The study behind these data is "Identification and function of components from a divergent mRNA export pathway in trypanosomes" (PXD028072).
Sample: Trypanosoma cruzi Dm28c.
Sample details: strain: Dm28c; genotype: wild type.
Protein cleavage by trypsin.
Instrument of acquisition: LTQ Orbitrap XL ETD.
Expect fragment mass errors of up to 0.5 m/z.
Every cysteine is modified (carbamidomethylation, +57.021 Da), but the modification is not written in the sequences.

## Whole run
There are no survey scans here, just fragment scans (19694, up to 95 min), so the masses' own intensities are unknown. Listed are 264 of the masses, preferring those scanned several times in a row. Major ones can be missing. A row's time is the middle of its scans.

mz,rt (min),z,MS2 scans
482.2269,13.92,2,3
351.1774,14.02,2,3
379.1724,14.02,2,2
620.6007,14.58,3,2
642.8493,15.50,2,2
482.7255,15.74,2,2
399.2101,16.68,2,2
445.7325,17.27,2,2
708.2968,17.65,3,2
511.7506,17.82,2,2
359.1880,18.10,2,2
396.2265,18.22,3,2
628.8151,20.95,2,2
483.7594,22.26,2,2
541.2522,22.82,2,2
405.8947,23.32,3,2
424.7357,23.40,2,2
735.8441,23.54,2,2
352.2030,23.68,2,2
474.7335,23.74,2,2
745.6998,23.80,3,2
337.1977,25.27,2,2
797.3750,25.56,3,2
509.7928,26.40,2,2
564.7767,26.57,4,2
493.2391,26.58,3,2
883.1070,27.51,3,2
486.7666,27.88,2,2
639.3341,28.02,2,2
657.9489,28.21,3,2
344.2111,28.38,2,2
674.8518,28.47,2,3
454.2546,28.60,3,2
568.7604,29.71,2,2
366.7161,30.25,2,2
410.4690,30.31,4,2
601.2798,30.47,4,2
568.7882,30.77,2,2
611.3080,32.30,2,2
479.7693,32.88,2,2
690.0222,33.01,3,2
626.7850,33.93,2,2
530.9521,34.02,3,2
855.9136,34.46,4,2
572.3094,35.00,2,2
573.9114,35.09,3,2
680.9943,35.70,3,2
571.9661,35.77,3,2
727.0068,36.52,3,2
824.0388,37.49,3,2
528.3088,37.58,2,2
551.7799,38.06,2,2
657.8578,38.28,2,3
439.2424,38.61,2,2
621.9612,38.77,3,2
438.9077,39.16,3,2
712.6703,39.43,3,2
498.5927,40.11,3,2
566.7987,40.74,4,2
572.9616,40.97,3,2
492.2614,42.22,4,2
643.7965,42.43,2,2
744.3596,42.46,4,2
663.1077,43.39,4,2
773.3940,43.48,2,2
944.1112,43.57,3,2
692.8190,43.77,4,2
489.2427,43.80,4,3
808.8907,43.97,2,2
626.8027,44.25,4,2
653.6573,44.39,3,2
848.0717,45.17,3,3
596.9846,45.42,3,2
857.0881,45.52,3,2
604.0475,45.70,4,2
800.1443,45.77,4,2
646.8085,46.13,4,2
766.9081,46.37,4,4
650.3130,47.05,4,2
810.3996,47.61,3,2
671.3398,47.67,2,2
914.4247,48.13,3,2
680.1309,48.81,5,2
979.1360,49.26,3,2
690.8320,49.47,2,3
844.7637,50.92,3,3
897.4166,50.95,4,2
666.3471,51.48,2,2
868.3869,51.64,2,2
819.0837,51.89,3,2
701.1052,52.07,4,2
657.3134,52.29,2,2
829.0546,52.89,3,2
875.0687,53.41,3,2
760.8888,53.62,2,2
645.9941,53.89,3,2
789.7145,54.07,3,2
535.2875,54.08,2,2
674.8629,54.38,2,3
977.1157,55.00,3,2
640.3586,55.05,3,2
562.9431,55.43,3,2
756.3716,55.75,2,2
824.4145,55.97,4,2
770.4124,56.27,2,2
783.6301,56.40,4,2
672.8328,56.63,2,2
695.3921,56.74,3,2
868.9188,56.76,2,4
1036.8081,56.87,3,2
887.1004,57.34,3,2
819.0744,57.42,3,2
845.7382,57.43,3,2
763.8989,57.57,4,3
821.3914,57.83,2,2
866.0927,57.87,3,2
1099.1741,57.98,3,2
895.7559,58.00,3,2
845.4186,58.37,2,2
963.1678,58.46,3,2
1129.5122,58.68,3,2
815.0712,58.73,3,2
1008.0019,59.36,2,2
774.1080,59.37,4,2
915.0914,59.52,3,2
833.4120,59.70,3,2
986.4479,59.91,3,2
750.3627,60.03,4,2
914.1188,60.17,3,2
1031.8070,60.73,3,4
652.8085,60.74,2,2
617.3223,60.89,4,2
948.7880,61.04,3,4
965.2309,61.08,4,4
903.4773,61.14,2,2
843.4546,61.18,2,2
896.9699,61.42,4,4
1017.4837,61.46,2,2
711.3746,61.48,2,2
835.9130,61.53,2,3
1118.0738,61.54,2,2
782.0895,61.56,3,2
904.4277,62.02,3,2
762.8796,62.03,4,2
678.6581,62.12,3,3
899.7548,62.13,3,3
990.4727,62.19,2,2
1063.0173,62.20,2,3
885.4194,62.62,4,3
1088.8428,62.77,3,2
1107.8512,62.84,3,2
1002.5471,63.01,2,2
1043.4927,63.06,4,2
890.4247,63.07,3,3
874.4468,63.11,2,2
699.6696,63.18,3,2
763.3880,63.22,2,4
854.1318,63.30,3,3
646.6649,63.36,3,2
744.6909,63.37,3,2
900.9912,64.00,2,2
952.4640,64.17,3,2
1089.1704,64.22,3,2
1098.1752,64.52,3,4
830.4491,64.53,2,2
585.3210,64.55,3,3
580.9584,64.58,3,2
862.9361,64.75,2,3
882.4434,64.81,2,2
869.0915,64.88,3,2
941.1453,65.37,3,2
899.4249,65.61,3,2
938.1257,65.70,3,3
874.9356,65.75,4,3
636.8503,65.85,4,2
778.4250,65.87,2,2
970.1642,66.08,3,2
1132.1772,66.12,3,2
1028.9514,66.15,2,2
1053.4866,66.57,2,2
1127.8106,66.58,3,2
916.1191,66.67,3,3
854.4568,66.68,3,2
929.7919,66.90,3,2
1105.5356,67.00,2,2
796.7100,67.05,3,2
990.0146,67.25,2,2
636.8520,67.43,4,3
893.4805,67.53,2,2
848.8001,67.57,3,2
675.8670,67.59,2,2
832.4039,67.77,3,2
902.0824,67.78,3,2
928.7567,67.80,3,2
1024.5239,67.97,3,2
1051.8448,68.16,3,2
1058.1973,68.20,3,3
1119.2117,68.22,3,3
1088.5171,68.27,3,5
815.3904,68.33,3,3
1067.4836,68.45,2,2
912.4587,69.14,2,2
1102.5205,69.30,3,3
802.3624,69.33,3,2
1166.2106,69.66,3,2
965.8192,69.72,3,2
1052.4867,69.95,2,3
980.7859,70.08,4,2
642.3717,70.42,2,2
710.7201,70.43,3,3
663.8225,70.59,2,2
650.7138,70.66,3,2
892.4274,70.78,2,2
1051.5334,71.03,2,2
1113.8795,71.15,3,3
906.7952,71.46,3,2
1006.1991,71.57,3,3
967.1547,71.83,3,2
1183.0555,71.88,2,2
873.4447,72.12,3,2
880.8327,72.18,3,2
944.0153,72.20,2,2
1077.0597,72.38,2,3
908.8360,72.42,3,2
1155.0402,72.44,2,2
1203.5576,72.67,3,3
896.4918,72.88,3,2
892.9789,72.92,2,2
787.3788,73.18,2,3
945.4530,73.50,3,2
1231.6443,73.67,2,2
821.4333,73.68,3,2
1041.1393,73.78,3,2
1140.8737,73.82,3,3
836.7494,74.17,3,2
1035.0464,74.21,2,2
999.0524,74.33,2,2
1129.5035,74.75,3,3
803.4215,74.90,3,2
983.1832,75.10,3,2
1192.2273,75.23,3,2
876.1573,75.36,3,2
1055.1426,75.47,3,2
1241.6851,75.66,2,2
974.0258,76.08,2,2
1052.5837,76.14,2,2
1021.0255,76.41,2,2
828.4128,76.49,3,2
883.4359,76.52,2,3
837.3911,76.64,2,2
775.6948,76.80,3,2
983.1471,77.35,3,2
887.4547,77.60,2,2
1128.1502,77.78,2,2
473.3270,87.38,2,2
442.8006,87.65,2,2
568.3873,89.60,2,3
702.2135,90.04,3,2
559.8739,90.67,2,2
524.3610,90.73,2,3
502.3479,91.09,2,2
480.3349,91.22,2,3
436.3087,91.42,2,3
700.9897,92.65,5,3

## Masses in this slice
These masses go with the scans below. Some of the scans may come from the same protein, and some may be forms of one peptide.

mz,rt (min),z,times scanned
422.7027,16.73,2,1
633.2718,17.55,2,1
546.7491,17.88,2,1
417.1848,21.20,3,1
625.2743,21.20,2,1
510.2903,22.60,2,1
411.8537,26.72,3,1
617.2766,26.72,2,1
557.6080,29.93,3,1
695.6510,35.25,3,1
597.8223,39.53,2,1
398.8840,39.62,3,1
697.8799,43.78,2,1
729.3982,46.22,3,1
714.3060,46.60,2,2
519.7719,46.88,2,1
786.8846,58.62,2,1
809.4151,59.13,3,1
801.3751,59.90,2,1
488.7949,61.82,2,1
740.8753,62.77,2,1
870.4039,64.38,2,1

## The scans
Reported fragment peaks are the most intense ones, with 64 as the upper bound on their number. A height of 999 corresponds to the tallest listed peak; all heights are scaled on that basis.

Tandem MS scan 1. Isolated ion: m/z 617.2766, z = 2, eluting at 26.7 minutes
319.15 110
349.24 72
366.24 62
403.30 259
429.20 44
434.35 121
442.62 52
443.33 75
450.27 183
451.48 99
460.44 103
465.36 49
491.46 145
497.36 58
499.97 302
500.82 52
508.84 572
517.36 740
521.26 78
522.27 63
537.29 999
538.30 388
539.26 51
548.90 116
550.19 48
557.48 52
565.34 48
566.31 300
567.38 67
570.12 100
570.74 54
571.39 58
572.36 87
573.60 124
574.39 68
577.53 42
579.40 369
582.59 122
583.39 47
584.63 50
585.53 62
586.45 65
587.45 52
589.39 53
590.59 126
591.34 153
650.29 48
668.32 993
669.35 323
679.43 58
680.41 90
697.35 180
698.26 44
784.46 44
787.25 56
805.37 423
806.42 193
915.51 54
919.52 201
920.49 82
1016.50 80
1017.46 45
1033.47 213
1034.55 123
Interpretation: SINNHMSMSGR [firm, 99%]
Fragment annotation: 319.15 (y3); 450.27 (y4); 537.29 (y5); 668.32 (y6); 805.37 (y7); 403.30 (y7++); 919.52 (y8); 460.44 (y8++); 1033.47 (y9); 517.36 (y9++); 429.20 (b4); 566.31 (b5); 697.35 (b6); 784.46 (b7); 915.51 (b8); 650.29 (y6-H2O); 1016.50 (y9-NH3); 679.43 (b6-H2O); 680.41 (b6-NH3); 538.30 (y5 isotope); 567.38 (b5 isotope); 669.35 (y6 isotope); 698.26 (b6 isotope); 806.42 (y7 isotope); 920.49 (y8 isotope); 1017.46 (y9-NH3 isotope); 1034.55 (y9 isotope)

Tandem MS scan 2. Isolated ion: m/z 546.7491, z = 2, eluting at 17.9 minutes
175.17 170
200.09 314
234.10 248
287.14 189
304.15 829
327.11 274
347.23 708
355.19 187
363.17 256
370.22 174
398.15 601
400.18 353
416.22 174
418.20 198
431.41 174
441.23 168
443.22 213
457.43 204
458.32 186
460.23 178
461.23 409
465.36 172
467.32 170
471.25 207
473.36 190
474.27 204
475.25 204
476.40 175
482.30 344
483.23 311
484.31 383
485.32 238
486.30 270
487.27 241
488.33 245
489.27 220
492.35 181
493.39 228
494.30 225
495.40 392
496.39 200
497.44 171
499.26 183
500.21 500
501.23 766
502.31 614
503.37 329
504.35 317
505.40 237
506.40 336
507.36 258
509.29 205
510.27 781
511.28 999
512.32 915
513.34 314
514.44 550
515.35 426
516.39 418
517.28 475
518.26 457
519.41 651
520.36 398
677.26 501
Interpretation: none found

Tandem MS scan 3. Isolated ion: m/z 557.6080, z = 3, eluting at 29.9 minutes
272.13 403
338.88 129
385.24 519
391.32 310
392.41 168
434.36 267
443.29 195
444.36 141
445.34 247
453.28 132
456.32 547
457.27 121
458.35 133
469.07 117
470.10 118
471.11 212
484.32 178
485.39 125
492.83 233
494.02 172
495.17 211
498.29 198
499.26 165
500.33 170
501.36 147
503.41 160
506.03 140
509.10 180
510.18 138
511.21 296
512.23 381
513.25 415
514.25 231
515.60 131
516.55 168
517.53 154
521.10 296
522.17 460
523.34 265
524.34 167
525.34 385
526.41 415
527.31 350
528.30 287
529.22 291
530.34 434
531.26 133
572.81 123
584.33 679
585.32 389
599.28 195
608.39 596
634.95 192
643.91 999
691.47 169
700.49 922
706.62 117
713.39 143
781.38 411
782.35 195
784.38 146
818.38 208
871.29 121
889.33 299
Interpretation: RQPSADESSEGAAIPR [firm, 99%]
Fragment annotation: 272.13 (y2); 385.24 (y3); 456.32 (y4); 527.31 (y5); 584.33 (y6); 713.39 (y7); 784.38 (b7); 871.29 (b8); 572.81 (b11++); 608.39 (b12++); 643.91 (b13++); 700.49 (b14++); 457.27 (y4 isotope)

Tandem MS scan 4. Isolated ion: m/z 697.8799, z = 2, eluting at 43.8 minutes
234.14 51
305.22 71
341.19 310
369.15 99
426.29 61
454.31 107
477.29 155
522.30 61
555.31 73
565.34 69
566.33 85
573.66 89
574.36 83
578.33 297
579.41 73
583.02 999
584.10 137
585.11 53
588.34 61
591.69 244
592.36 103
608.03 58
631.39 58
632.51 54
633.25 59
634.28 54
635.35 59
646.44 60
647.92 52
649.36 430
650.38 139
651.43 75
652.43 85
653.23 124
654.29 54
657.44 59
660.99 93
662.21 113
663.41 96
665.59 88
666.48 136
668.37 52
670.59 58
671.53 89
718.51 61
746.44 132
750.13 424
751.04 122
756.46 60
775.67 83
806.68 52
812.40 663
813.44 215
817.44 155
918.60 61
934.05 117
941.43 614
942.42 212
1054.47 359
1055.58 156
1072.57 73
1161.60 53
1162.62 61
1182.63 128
Interpretation: LVQIEYATTAASK [firm, 99%]
Fragment annotation: 234.14 (y2); 305.22 (y3); 477.29 (y5); 578.33 (y6); 649.36 (y7); 812.40 (y8); 941.43 (y9); 1054.47 (y10); 1182.63 (y11); 341.19 (b3); 454.31 (b4); 746.44 (b6); 817.44 (b7); 918.60 (b8); 1161.60 (b11); 631.39 (y7-H2O); 583.02 (y11-H2O++); 565.34 (b5-H2O); 566.33 (b5-NH3); 1072.57 (b10-H2O); 426.29 (a4); 555.31 (a5); 579.41 (y6 isotope); 650.38 (y7 isotope); 813.44 (y8 isotope); 942.42 (y9 isotope); 1055.58 (y10 isotope)

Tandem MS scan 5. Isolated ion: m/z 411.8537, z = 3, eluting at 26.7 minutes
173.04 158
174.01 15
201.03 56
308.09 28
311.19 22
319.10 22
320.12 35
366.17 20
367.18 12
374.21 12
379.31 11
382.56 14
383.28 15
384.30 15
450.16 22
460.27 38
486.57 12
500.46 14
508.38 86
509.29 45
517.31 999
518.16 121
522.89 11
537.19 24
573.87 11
The same neutral mass as scan 1, in a different charge state and at about the same time. The peaks in common include scan 1's y3, y4, y5, y8++ and y9++.
Interpretation: SINNHMSMSGR [firm, 99%]
Fragment annotation: 319.10 (y3); 450.16 (y4); 537.19 (y5); 460.27 (y8++); 517.31 (y9++); 201.03 (b2); 508.38 (y9-H2O++); 173.04 (a2)

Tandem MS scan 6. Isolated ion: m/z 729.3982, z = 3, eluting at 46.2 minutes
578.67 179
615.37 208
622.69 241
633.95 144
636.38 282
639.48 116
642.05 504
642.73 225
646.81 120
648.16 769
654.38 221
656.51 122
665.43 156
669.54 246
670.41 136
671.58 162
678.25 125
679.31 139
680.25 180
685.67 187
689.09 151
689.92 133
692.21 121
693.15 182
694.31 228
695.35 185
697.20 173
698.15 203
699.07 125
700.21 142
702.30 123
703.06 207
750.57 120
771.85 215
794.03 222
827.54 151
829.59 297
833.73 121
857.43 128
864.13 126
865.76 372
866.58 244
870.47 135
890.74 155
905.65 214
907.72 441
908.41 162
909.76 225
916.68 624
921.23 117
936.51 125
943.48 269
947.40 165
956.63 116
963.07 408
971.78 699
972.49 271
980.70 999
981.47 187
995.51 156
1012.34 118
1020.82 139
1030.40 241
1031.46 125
Interpretation: LLQTGRPVAGYSNTPELLEK [good, 90%]
Fragment annotation: 829.59 (y7); 943.48 (y8); 916.68 (y17++); 980.70 (y18++); 669.54 (b6); 865.76 (b8); 622.69 (b12++); 1020.82 (b19++); 670.41 (b6 isotope); 866.58 (b8 isotope)

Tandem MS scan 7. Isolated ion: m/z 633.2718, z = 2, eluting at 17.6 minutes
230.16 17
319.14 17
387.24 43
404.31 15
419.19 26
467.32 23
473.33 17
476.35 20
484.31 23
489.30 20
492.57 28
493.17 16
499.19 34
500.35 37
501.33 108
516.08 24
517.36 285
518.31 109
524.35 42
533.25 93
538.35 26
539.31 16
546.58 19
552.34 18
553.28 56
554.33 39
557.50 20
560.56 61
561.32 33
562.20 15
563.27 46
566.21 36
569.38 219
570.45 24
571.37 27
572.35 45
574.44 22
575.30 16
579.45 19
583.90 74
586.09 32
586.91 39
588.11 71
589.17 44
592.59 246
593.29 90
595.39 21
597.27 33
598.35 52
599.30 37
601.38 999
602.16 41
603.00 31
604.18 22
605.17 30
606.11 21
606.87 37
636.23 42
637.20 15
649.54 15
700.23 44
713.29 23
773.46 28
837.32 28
Relative to scan 1, the neutral mass is about 31.99 Da heavier. Shared peaks include scan 1's b5. Shifted by that mass, divided by the ion's charge: scan 1's y6 to 700.23, y7 to 837.32, y9++ to 533.25.
Interpretation: SINNHM[+15.9949]SM[+15.9949]SGR [good, 90%]
Fragment annotation: 553.28 (y5); 700.23 (y6); 837.32 (y7); 533.25 (y9++); 566.21 (b5); 713.29 (b6)

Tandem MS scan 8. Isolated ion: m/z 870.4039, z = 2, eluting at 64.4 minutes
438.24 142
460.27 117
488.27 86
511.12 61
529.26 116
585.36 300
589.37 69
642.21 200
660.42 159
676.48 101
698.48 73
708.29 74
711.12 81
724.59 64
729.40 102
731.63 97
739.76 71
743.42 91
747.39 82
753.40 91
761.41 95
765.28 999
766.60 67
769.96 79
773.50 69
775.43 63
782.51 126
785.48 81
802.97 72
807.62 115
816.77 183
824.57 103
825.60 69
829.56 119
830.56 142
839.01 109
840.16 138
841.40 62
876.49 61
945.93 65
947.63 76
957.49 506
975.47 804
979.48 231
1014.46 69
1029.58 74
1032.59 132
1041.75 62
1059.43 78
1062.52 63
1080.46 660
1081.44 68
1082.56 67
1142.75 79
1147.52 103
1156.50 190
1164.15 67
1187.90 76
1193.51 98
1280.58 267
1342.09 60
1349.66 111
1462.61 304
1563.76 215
Interpretation: SCVLSITDVGDSDITSA [firm, 99%]
Fragment annotation: 708.29 (y7); 765.28 (y8); 979.48 (y10); 1080.46 (y11); 1193.51 (y12); 1280.58 (y13); 460.27 (b4); 660.42 (b6); 761.41 (b7); 876.49 (b8); 975.47 (b9); 1032.59 (b10); 1147.52 (b11); 1349.66 (b13); 1462.61 (b14); 1563.76 (b15); 488.27 (y5-H2O); 747.39 (y8-H2O); 1062.52 (y11-H2O); 529.26 (b5-H2O); 642.21 (b6-H2O); 743.42 (b7-H2O); 957.49 (b9-H2O); 1014.46 (b10-H2O); 1081.44 (y11 isotope)

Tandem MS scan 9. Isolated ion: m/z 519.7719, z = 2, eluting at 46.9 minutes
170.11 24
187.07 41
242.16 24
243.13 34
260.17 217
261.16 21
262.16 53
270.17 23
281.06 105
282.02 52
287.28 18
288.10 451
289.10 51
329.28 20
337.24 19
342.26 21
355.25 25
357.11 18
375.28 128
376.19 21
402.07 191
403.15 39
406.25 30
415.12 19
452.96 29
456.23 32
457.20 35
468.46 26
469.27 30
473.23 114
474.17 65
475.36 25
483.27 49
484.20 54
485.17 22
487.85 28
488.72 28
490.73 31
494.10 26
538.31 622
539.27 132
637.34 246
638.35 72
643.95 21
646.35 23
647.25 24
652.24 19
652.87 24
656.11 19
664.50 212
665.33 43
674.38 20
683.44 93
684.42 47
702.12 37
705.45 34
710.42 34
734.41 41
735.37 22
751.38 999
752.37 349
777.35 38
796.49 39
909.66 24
Interpretation: TWNVYISR [firm, 99%]
Fragment annotation: 262.16 (y2); 375.28 (y3); 538.31 (y4); 637.34 (y5); 751.38 (y6); 469.27 (y7++); 288.10 (b2); 402.07 (b3); 664.50 (b5); 777.35 (b6); 734.41 (y6-NH3); 483.27 (b4-H2O); 484.20 (b4-NH3); 646.35 (b5-H2O); 647.25 (b5-NH3); 260.17 (a2); 473.23 (a4); 403.15 (b3 isotope); 485.17 (b4-NH3 isotope); 539.27 (y4 isotope); 638.35 (y5 isotope); 665.33 (b5 isotope); 735.37 (y6-NH3 isotope); 752.37 (y6 isotope)

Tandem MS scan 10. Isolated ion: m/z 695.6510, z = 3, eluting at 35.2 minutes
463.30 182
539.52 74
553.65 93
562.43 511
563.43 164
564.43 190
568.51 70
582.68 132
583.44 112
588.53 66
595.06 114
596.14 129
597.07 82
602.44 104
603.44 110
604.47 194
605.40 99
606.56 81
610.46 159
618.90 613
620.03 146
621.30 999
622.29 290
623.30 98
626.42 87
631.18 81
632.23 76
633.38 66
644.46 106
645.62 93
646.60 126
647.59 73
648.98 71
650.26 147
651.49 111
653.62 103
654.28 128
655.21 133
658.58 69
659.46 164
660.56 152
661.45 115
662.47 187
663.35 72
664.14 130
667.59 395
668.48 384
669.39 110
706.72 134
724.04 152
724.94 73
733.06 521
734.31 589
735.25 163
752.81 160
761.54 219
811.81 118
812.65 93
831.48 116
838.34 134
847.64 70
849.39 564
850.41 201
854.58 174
Interpretation: TPMHHYAGNNLDLGTACGR [firm, 99%]
Fragment annotation: 463.30 (y4); 564.43 (y5); 621.30 (y6); 734.31 (y7); 849.39 (y8); 838.34 (b7); 562.43 (b10++); 733.06 (b13++); 761.54 (b14++); 847.64 (b16++); 667.59 (b12-H2O++); 618.90 (b11++ or b17+++); 622.29 (y6 isotope); 735.25 (y7 isotope); 850.41 (y8 isotope)

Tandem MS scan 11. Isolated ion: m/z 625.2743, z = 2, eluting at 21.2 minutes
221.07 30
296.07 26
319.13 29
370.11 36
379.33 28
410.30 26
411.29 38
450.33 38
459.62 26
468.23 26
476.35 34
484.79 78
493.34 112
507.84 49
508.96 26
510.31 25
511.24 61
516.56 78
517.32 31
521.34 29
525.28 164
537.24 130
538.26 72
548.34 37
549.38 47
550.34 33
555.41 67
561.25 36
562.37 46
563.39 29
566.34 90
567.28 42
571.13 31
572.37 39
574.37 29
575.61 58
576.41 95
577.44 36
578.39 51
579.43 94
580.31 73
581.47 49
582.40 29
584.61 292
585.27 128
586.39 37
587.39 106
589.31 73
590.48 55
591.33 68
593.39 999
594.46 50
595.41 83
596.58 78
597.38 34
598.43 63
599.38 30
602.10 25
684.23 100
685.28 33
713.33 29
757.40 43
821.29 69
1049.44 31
Relative to scan 7, this peptide measures about 15.99 Da lighter. Shared peaks include that scan's b5 and b6. Moved by the same mass, divided by the ion's charge: scan 7's y5 to 537.24, y6 to 684.23, y7 to 821.29, y9++ to 525.28.
Interpretation: SINNHM[+15.9949]SMSGR [firm, 99%]
Fragment annotation: 319.13 (y3); 450.33 (y4); 537.24 (y5); 684.23 (y6); 821.29 (y7); 1049.44 (y9); 525.28 (y9++); 566.34 (b5); 713.33 (b6); 548.34 (b5-H2O); 567.28 (b5 isotope)

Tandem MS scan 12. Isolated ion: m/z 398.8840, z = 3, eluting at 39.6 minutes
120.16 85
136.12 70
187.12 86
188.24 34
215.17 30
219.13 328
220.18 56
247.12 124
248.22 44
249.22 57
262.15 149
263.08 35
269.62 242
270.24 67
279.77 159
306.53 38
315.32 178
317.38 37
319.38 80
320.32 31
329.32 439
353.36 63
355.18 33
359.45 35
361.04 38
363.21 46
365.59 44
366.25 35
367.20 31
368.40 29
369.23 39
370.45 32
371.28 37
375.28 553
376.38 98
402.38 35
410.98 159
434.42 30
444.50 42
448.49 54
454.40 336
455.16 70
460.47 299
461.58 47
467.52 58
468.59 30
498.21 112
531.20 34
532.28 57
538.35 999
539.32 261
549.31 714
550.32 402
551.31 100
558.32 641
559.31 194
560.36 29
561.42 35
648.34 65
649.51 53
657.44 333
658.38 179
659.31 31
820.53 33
Against scan 9, this peptide measures about 156.10 Da heavier. Shared peaks include that scan's y2, y3 and y4. Shifted by that mass: scan 9's b3 to 558.32 (b4 here), b5 to 820.53 (b6 here).
Interpretation: RTWNVYISR [firm, 99%]
Fragment annotation: 262.15 (y2); 375.28 (y3); 538.35 (y4); 269.62 (y4++); 319.38 (y5++); 558.32 (b4); 279.77 (b4++); 657.44 (b5); 329.32 (b5++); 820.53 (b6); 410.98 (b6++); 460.47 (y7-H2O++); 136.12 (immonium Y); 539.32 (y4 isotope); 559.31 (b4 isotope); 658.38 (b5 isotope)

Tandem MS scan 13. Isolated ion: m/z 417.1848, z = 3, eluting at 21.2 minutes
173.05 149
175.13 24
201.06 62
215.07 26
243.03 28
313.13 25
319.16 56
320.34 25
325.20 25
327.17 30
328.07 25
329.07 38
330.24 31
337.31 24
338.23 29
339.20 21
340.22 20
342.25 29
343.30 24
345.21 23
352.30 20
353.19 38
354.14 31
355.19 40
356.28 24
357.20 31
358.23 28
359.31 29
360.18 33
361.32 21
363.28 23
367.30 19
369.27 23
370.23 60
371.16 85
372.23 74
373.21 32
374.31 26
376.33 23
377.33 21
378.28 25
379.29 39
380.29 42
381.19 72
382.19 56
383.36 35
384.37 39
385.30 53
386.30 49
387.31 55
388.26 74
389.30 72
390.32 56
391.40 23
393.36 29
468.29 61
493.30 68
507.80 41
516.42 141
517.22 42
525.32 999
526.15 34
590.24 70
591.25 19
Against scan 5, the neutral mass is about 15.99 Da heavier. The peaks in common include that scan's b2 and y3. Shifted by that mass, divided by the ion's charge: scan 5's y9++ to 525.32.
Interpretation: SINNHM[+15.9949]SMSGR [fair, 65%]; SINNHMSM[+15.9949]SGR [speculative, 20%]; something unlisted [speculative, 15%]
Fragment annotation, taking the likeliest candidate: 175.13 (y1); 319.16 (y3); 525.32 (y9++); 201.06 (b2); 516.42 (y9-H2O++); 173.05 (a2)

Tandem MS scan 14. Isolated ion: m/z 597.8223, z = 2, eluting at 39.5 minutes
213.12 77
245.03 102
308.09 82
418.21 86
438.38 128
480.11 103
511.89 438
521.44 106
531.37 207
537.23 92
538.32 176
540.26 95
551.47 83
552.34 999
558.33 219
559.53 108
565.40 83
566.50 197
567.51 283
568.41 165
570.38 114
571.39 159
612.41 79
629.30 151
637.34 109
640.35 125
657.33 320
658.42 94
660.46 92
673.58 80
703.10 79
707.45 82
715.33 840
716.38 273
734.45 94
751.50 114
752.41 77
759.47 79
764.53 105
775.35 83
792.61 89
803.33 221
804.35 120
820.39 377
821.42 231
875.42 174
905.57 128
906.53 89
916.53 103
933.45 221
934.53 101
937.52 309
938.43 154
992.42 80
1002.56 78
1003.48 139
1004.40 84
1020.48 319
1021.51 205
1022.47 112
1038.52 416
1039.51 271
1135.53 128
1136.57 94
Same neutral mass as scan 12, in a different charge state and at about the same time. Shared peaks include scan 12's b4, b5, b6 and y4.
Interpretation: RTWNVYISR [firm, 99%]
Fragment annotation: 538.32 (y4); 637.34 (y5); 751.50 (y6); 937.52 (y7); 1038.52 (y8); 558.33 (b4); 657.33 (b5); 820.39 (b6); 933.45 (b7); 1020.48 (b8); 540.26 (b4-H2O); 640.35 (b5-NH3); 803.33 (b6-NH3); 916.53 (b7-NH3); 1002.56 (b8-H2O); 1003.48 (b8-NH3); 629.30 (a5); 992.42 (a8); 658.42 (b5 isotope); 804.35 (b6-NH3 isotope); 821.42 (b6 isotope); 934.53 (b7 isotope); 938.43 (y7 isotope); 1004.40 (b8-NH3 isotope); 1039.51 (y8 isotope)

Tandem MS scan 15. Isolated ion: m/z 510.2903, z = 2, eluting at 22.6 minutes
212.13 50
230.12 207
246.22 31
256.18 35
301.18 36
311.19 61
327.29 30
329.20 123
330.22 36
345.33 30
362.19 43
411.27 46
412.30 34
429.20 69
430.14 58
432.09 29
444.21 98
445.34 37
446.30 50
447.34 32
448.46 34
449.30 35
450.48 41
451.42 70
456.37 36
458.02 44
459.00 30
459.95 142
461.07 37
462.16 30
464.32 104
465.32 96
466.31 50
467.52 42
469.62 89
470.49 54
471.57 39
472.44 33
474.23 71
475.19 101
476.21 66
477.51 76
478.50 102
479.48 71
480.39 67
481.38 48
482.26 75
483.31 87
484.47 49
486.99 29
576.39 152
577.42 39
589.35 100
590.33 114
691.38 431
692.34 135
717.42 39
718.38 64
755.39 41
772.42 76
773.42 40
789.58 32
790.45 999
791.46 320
Interpretation: TKVDTINTK [firm, 99%]
Fragment annotation: 362.19 (y3); 475.19 (y4); 576.39 (y5); 691.38 (y6); 790.45 (y7); 459.95 (y8++); 230.12 (b2); 329.20 (b3); 444.21 (b4); 212.13 (b2-H2O); 311.19 (b3-H2O); 755.39 (b7-NH3); 301.18 (a3); 445.34 (b4 isotope); 577.42 (y5 isotope); 692.34 (y6 isotope); 791.46 (y7 isotope)

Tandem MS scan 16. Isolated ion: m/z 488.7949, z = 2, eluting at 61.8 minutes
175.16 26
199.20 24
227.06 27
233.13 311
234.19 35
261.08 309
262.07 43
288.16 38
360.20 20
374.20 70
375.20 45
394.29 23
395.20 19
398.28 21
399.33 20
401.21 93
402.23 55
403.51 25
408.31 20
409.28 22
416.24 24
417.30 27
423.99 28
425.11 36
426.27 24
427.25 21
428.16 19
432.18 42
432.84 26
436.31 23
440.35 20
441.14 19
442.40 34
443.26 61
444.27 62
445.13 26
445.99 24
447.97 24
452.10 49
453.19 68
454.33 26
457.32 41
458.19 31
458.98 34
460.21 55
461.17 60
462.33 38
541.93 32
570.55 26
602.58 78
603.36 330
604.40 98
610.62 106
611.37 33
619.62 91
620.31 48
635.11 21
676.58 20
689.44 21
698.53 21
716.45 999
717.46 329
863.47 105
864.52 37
Interpretation: IFLDSLIR [firm, 98%]
Fragment annotation: 175.16 (y1); 288.16 (y2); 401.21 (y3); 603.36 (y5); 716.45 (y6); 863.47 (y7); 261.08 (b2); 374.20 (b3); 689.44 (b6); 233.13 (a2); 604.40 (y5 isotope); 717.46 (y6 isotope); 864.52 (y7 isotope)

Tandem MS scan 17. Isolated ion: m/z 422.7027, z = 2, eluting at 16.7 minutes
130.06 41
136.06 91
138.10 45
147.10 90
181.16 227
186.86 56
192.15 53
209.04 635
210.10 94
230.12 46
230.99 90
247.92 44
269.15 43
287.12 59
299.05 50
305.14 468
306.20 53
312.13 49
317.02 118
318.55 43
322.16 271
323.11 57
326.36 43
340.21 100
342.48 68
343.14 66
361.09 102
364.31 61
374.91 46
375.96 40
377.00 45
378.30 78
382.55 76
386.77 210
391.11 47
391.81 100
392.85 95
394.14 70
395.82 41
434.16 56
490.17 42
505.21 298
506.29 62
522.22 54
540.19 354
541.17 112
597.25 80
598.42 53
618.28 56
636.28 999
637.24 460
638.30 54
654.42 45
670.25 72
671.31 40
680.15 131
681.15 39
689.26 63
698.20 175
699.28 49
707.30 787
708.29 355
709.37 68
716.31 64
Interpretation: HAMAEGTK [firm, 99%]
Fragment annotation: 147.10 (y1); 305.14 (y3); 434.16 (y4); 505.21 (y5); 636.28 (y6); 707.30 (y7); 209.04 (b2); 340.21 (b3); 540.19 (b5); 597.25 (b6); 698.20 (b7); 130.06 (y1-NH3); 230.12 (y2-H2O); 287.12 (y3-H2O); 618.28 (y6-H2O); 689.26 (y7-H2O); 322.16 (b3-H2O); 522.22 (b5-H2O); 181.16 (a2); 312.13 (a3); 670.25 (a7); 506.29 (y5 isotope); 541.17 (b5 isotope); 637.24 (y6 isotope); 699.28 (b7 isotope); 708.29 (y7 isotope)

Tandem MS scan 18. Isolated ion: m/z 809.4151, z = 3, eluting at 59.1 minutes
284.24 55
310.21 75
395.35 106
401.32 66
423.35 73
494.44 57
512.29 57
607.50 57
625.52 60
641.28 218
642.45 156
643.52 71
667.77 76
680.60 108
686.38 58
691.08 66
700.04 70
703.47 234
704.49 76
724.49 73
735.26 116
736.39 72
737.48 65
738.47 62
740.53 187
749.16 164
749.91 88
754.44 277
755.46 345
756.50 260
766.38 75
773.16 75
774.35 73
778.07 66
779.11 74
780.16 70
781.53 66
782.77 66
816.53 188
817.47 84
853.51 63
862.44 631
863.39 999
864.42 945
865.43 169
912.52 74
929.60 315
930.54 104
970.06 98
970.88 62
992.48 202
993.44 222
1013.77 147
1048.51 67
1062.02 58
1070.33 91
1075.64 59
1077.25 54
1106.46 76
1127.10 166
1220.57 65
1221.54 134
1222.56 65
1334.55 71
Interpretation: EQTQHLESLCDGVLINTSLLR [tentative, 50%]; EQTQHLESLCDGVLLNTSLLR [tentative, 50%]
Fragment annotation, taking the likeliest candidate: 401.32 (y3); 703.47 (y6); 816.53 (y7); 929.60 (y8); 700.04 (b12++); 749.16 (b13++); 862.44 (b15++); 970.06 (b17++); 1013.77 (b18++); 1070.33 (b19++); 686.38 (y6-NH3); 912.52 (y8-NH3); 1048.51 (b9-H2O); 740.53 (b13-H2O++); 704.49 (y6 isotope); 817.47 (y7 isotope); 930.54 (y8 isotope)

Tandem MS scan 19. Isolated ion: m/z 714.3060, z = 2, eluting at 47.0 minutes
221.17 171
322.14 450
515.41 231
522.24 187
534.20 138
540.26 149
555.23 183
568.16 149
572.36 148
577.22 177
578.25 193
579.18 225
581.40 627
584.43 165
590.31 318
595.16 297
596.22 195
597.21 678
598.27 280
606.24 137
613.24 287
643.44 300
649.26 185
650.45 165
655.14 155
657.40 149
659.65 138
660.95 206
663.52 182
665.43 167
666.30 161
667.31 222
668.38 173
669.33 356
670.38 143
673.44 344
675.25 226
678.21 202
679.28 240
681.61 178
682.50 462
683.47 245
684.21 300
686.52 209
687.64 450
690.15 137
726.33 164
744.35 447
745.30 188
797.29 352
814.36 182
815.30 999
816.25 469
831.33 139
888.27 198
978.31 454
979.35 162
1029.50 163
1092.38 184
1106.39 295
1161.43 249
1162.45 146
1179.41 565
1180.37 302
Interpretation: unidentified

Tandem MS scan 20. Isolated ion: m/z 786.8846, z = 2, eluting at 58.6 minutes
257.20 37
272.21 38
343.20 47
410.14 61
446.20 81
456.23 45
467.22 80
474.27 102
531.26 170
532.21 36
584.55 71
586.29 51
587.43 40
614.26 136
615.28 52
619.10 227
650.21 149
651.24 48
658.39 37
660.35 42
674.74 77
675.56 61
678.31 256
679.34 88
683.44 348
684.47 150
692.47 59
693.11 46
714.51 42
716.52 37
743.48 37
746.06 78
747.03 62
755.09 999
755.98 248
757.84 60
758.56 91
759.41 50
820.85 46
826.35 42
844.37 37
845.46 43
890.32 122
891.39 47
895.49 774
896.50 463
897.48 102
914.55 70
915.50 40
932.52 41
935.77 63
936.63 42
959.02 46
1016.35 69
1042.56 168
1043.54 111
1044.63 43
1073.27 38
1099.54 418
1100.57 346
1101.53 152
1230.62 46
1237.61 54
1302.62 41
Interpretation: [+42.0106]-M[+15.9949]FHGFPDVQIAPR [firm, 99%]
Fragment annotation: 272.21 (y2); 343.20 (y3); 683.44 (y6); 895.49 (y8); 1042.56 (y9); 1099.54 (y10); 619.10 (y11++); 692.47 (y12++); 474.27 (b3); 531.26 (b4); 678.31 (b5); 890.32 (b7); 1230.62 (b10); 660.35 (b5-H2O); 446.20 (a3); 650.21 (a5); 532.21 (b4 isotope); 679.34 (b5 isotope); 684.47 (y6 isotope); 891.39 (b7 isotope); 896.50 (y8 isotope); 1043.54 (y9 isotope); 1100.57 (y10 isotope)

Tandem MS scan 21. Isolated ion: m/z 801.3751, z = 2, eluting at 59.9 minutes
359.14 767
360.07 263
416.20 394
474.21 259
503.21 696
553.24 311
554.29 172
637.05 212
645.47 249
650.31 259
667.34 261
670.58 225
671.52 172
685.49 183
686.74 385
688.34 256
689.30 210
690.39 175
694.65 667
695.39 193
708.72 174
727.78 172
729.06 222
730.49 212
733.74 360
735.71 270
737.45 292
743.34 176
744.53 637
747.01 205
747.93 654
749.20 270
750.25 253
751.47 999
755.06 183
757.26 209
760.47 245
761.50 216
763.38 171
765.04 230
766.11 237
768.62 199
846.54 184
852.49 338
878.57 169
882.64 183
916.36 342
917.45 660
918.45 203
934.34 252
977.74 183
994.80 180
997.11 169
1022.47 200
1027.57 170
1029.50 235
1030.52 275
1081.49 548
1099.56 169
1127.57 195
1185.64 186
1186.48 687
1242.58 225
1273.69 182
Interpretation: [+42.0106]-SESAYGLTTFSPSGR [firm, 99%]
Fragment annotation: 416.20 (y4); 503.21 (y5); 650.31 (y6); 751.47 (y7); 852.49 (y8); 1022.47 (y10); 1185.64 (y11); 1099.56 (b10); 1186.48 (b11); 934.34 (b9-H2O); 1081.49 (b10-H2O)

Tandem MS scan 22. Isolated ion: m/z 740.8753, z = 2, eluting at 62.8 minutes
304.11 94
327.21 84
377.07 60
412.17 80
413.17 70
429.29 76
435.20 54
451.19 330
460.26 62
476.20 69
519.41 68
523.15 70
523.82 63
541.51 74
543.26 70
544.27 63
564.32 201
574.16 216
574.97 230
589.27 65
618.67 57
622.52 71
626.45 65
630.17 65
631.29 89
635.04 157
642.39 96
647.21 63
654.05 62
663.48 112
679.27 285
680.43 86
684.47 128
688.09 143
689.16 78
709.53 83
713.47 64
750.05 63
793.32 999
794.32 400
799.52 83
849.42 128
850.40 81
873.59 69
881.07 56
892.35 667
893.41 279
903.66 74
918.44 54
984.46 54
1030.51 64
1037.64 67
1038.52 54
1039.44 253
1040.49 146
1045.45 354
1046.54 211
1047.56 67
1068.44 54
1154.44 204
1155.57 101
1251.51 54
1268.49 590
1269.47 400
Interpretation: IVNS[+27.9949]FVNDLFER [good, 90%]
Fragment annotation: 304.11 (y2); 451.19 (y3); 564.32 (y4); 679.27 (y5); 793.32 (y6); 892.35 (y7); 1039.44 (y8); 1154.44 (y9); 1268.49 (y10); 635.04 (y10++); 684.47 (y11++); 327.21 (b3); 589.27 (b5); 1030.51 (b9); 1251.51 (y10-NH3); 680.43 (y5 isotope); 794.32 (y6 isotope); 893.41 (y7 isotope); 1040.49 (y8 isotope); 1155.57 (y9 isotope); 1269.47 (y10 isotope)

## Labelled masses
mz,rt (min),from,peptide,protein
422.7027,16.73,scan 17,HAMAEGTK,Histone H2B (A0A2V2UH81)
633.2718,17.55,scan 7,SINNHM[+15.9949]SM[+15.9949]SGR,Histone H2B (A0A2V2UH81)
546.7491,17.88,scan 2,not assigned,-
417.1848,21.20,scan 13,SINNHM[+15.9949]SMSGR (site uncertain),Histone H2B (A0A2V2UH81)
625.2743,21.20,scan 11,SINNHM[+15.9949]SMSGR,Histone H2B (A0A2V2UH81)
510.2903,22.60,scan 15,TKVDTINTK,Putative 60S ribosomal protein L30 (A0A2V2WSG1)
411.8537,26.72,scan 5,SINNHMSMSGR,Histone H2B (A0A2V2UH81)
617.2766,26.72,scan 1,SINNHMSMSGR,Histone H2B (A0A2V2UH81)
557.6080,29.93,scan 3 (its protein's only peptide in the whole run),RQPSADESSEGAAIPR,Uncharacterized protein (A0A7J6Y0Y1) (rests on one peptide)
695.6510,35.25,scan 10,TPMHHYAGNNLDLGTACGR,Putative 60S ribosomal protein L30 (A0A2V2WSG1)
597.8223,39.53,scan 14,RTWNVYISR,Histone H2B (A0A2V2UH81)
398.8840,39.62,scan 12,RTWNVYISR,Histone H2B (A0A2V2UH81)
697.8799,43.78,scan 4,LVQIEYATTAASK,Proteasome subunit alpha type (V5BLX4)
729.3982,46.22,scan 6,LLQTGRPVAGYSNTPELLEK,glutamine--tRNA ligase (A0A7J6Y612)
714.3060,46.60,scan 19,not assigned,-
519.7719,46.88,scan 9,TWNVYISR,Histone H2B (A0A2V2UH81)
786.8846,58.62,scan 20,[+42.0106]-M[+15.9949]FHGFPDVQIAPR,Eukaryotic translation initiation factor 3 subunit h (V5BNS6)
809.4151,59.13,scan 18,EQTQHLESLCDGVLINTSLLR (I or L uncertain),Eukaryotic translation initiation factor 3 subunit h (V5BNS6)
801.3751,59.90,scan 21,[+42.0106]-SESAYGLTTFSPSGR,Proteasome subunit alpha type (V5BLX4)
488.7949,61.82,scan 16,IFLDSLIR,Uncharacterized protein (A0A2V2V1X5)
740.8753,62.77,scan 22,IVNS[+27.9949]FVNDLFER,Histone H2B (A0A2V2UH81)
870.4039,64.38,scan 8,SCVLSITDVGDSDITSA,Putative 60S ribosomal protein L30 (A0A2V2WSG1)

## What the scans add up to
- Scans 1, 5, 7, 9, 11, 12, 13, 14, 17 and 22: 5 peptides of Histone H2B (C4B63_303g7, A0A2V2UH81). These scans cover residues 24-32, 36-46, 50-61 and 98-105 of its 156 residues.
- Scans 4 and 21: 2 peptides of Proteasome subunit alpha type (TCDM_04244, V5BLX4). These scans cover residues 2-29 of its 231 residues.
- Scans 8, 10 and 15: 3 peptides of Putative 60S ribosomal protein L30 (C3747_62g140, A0A2V2WSG1). These scans cover residues 7-15, 67-85 and 89-105 of its 105 residues.
- Scans 18 and 20: 2 peptides of Eukaryotic translation initiation factor 3 subunit h (TCDM_01711, V5BNS6). These scans cover residues 1-13 and 312-332 of its 334 residues.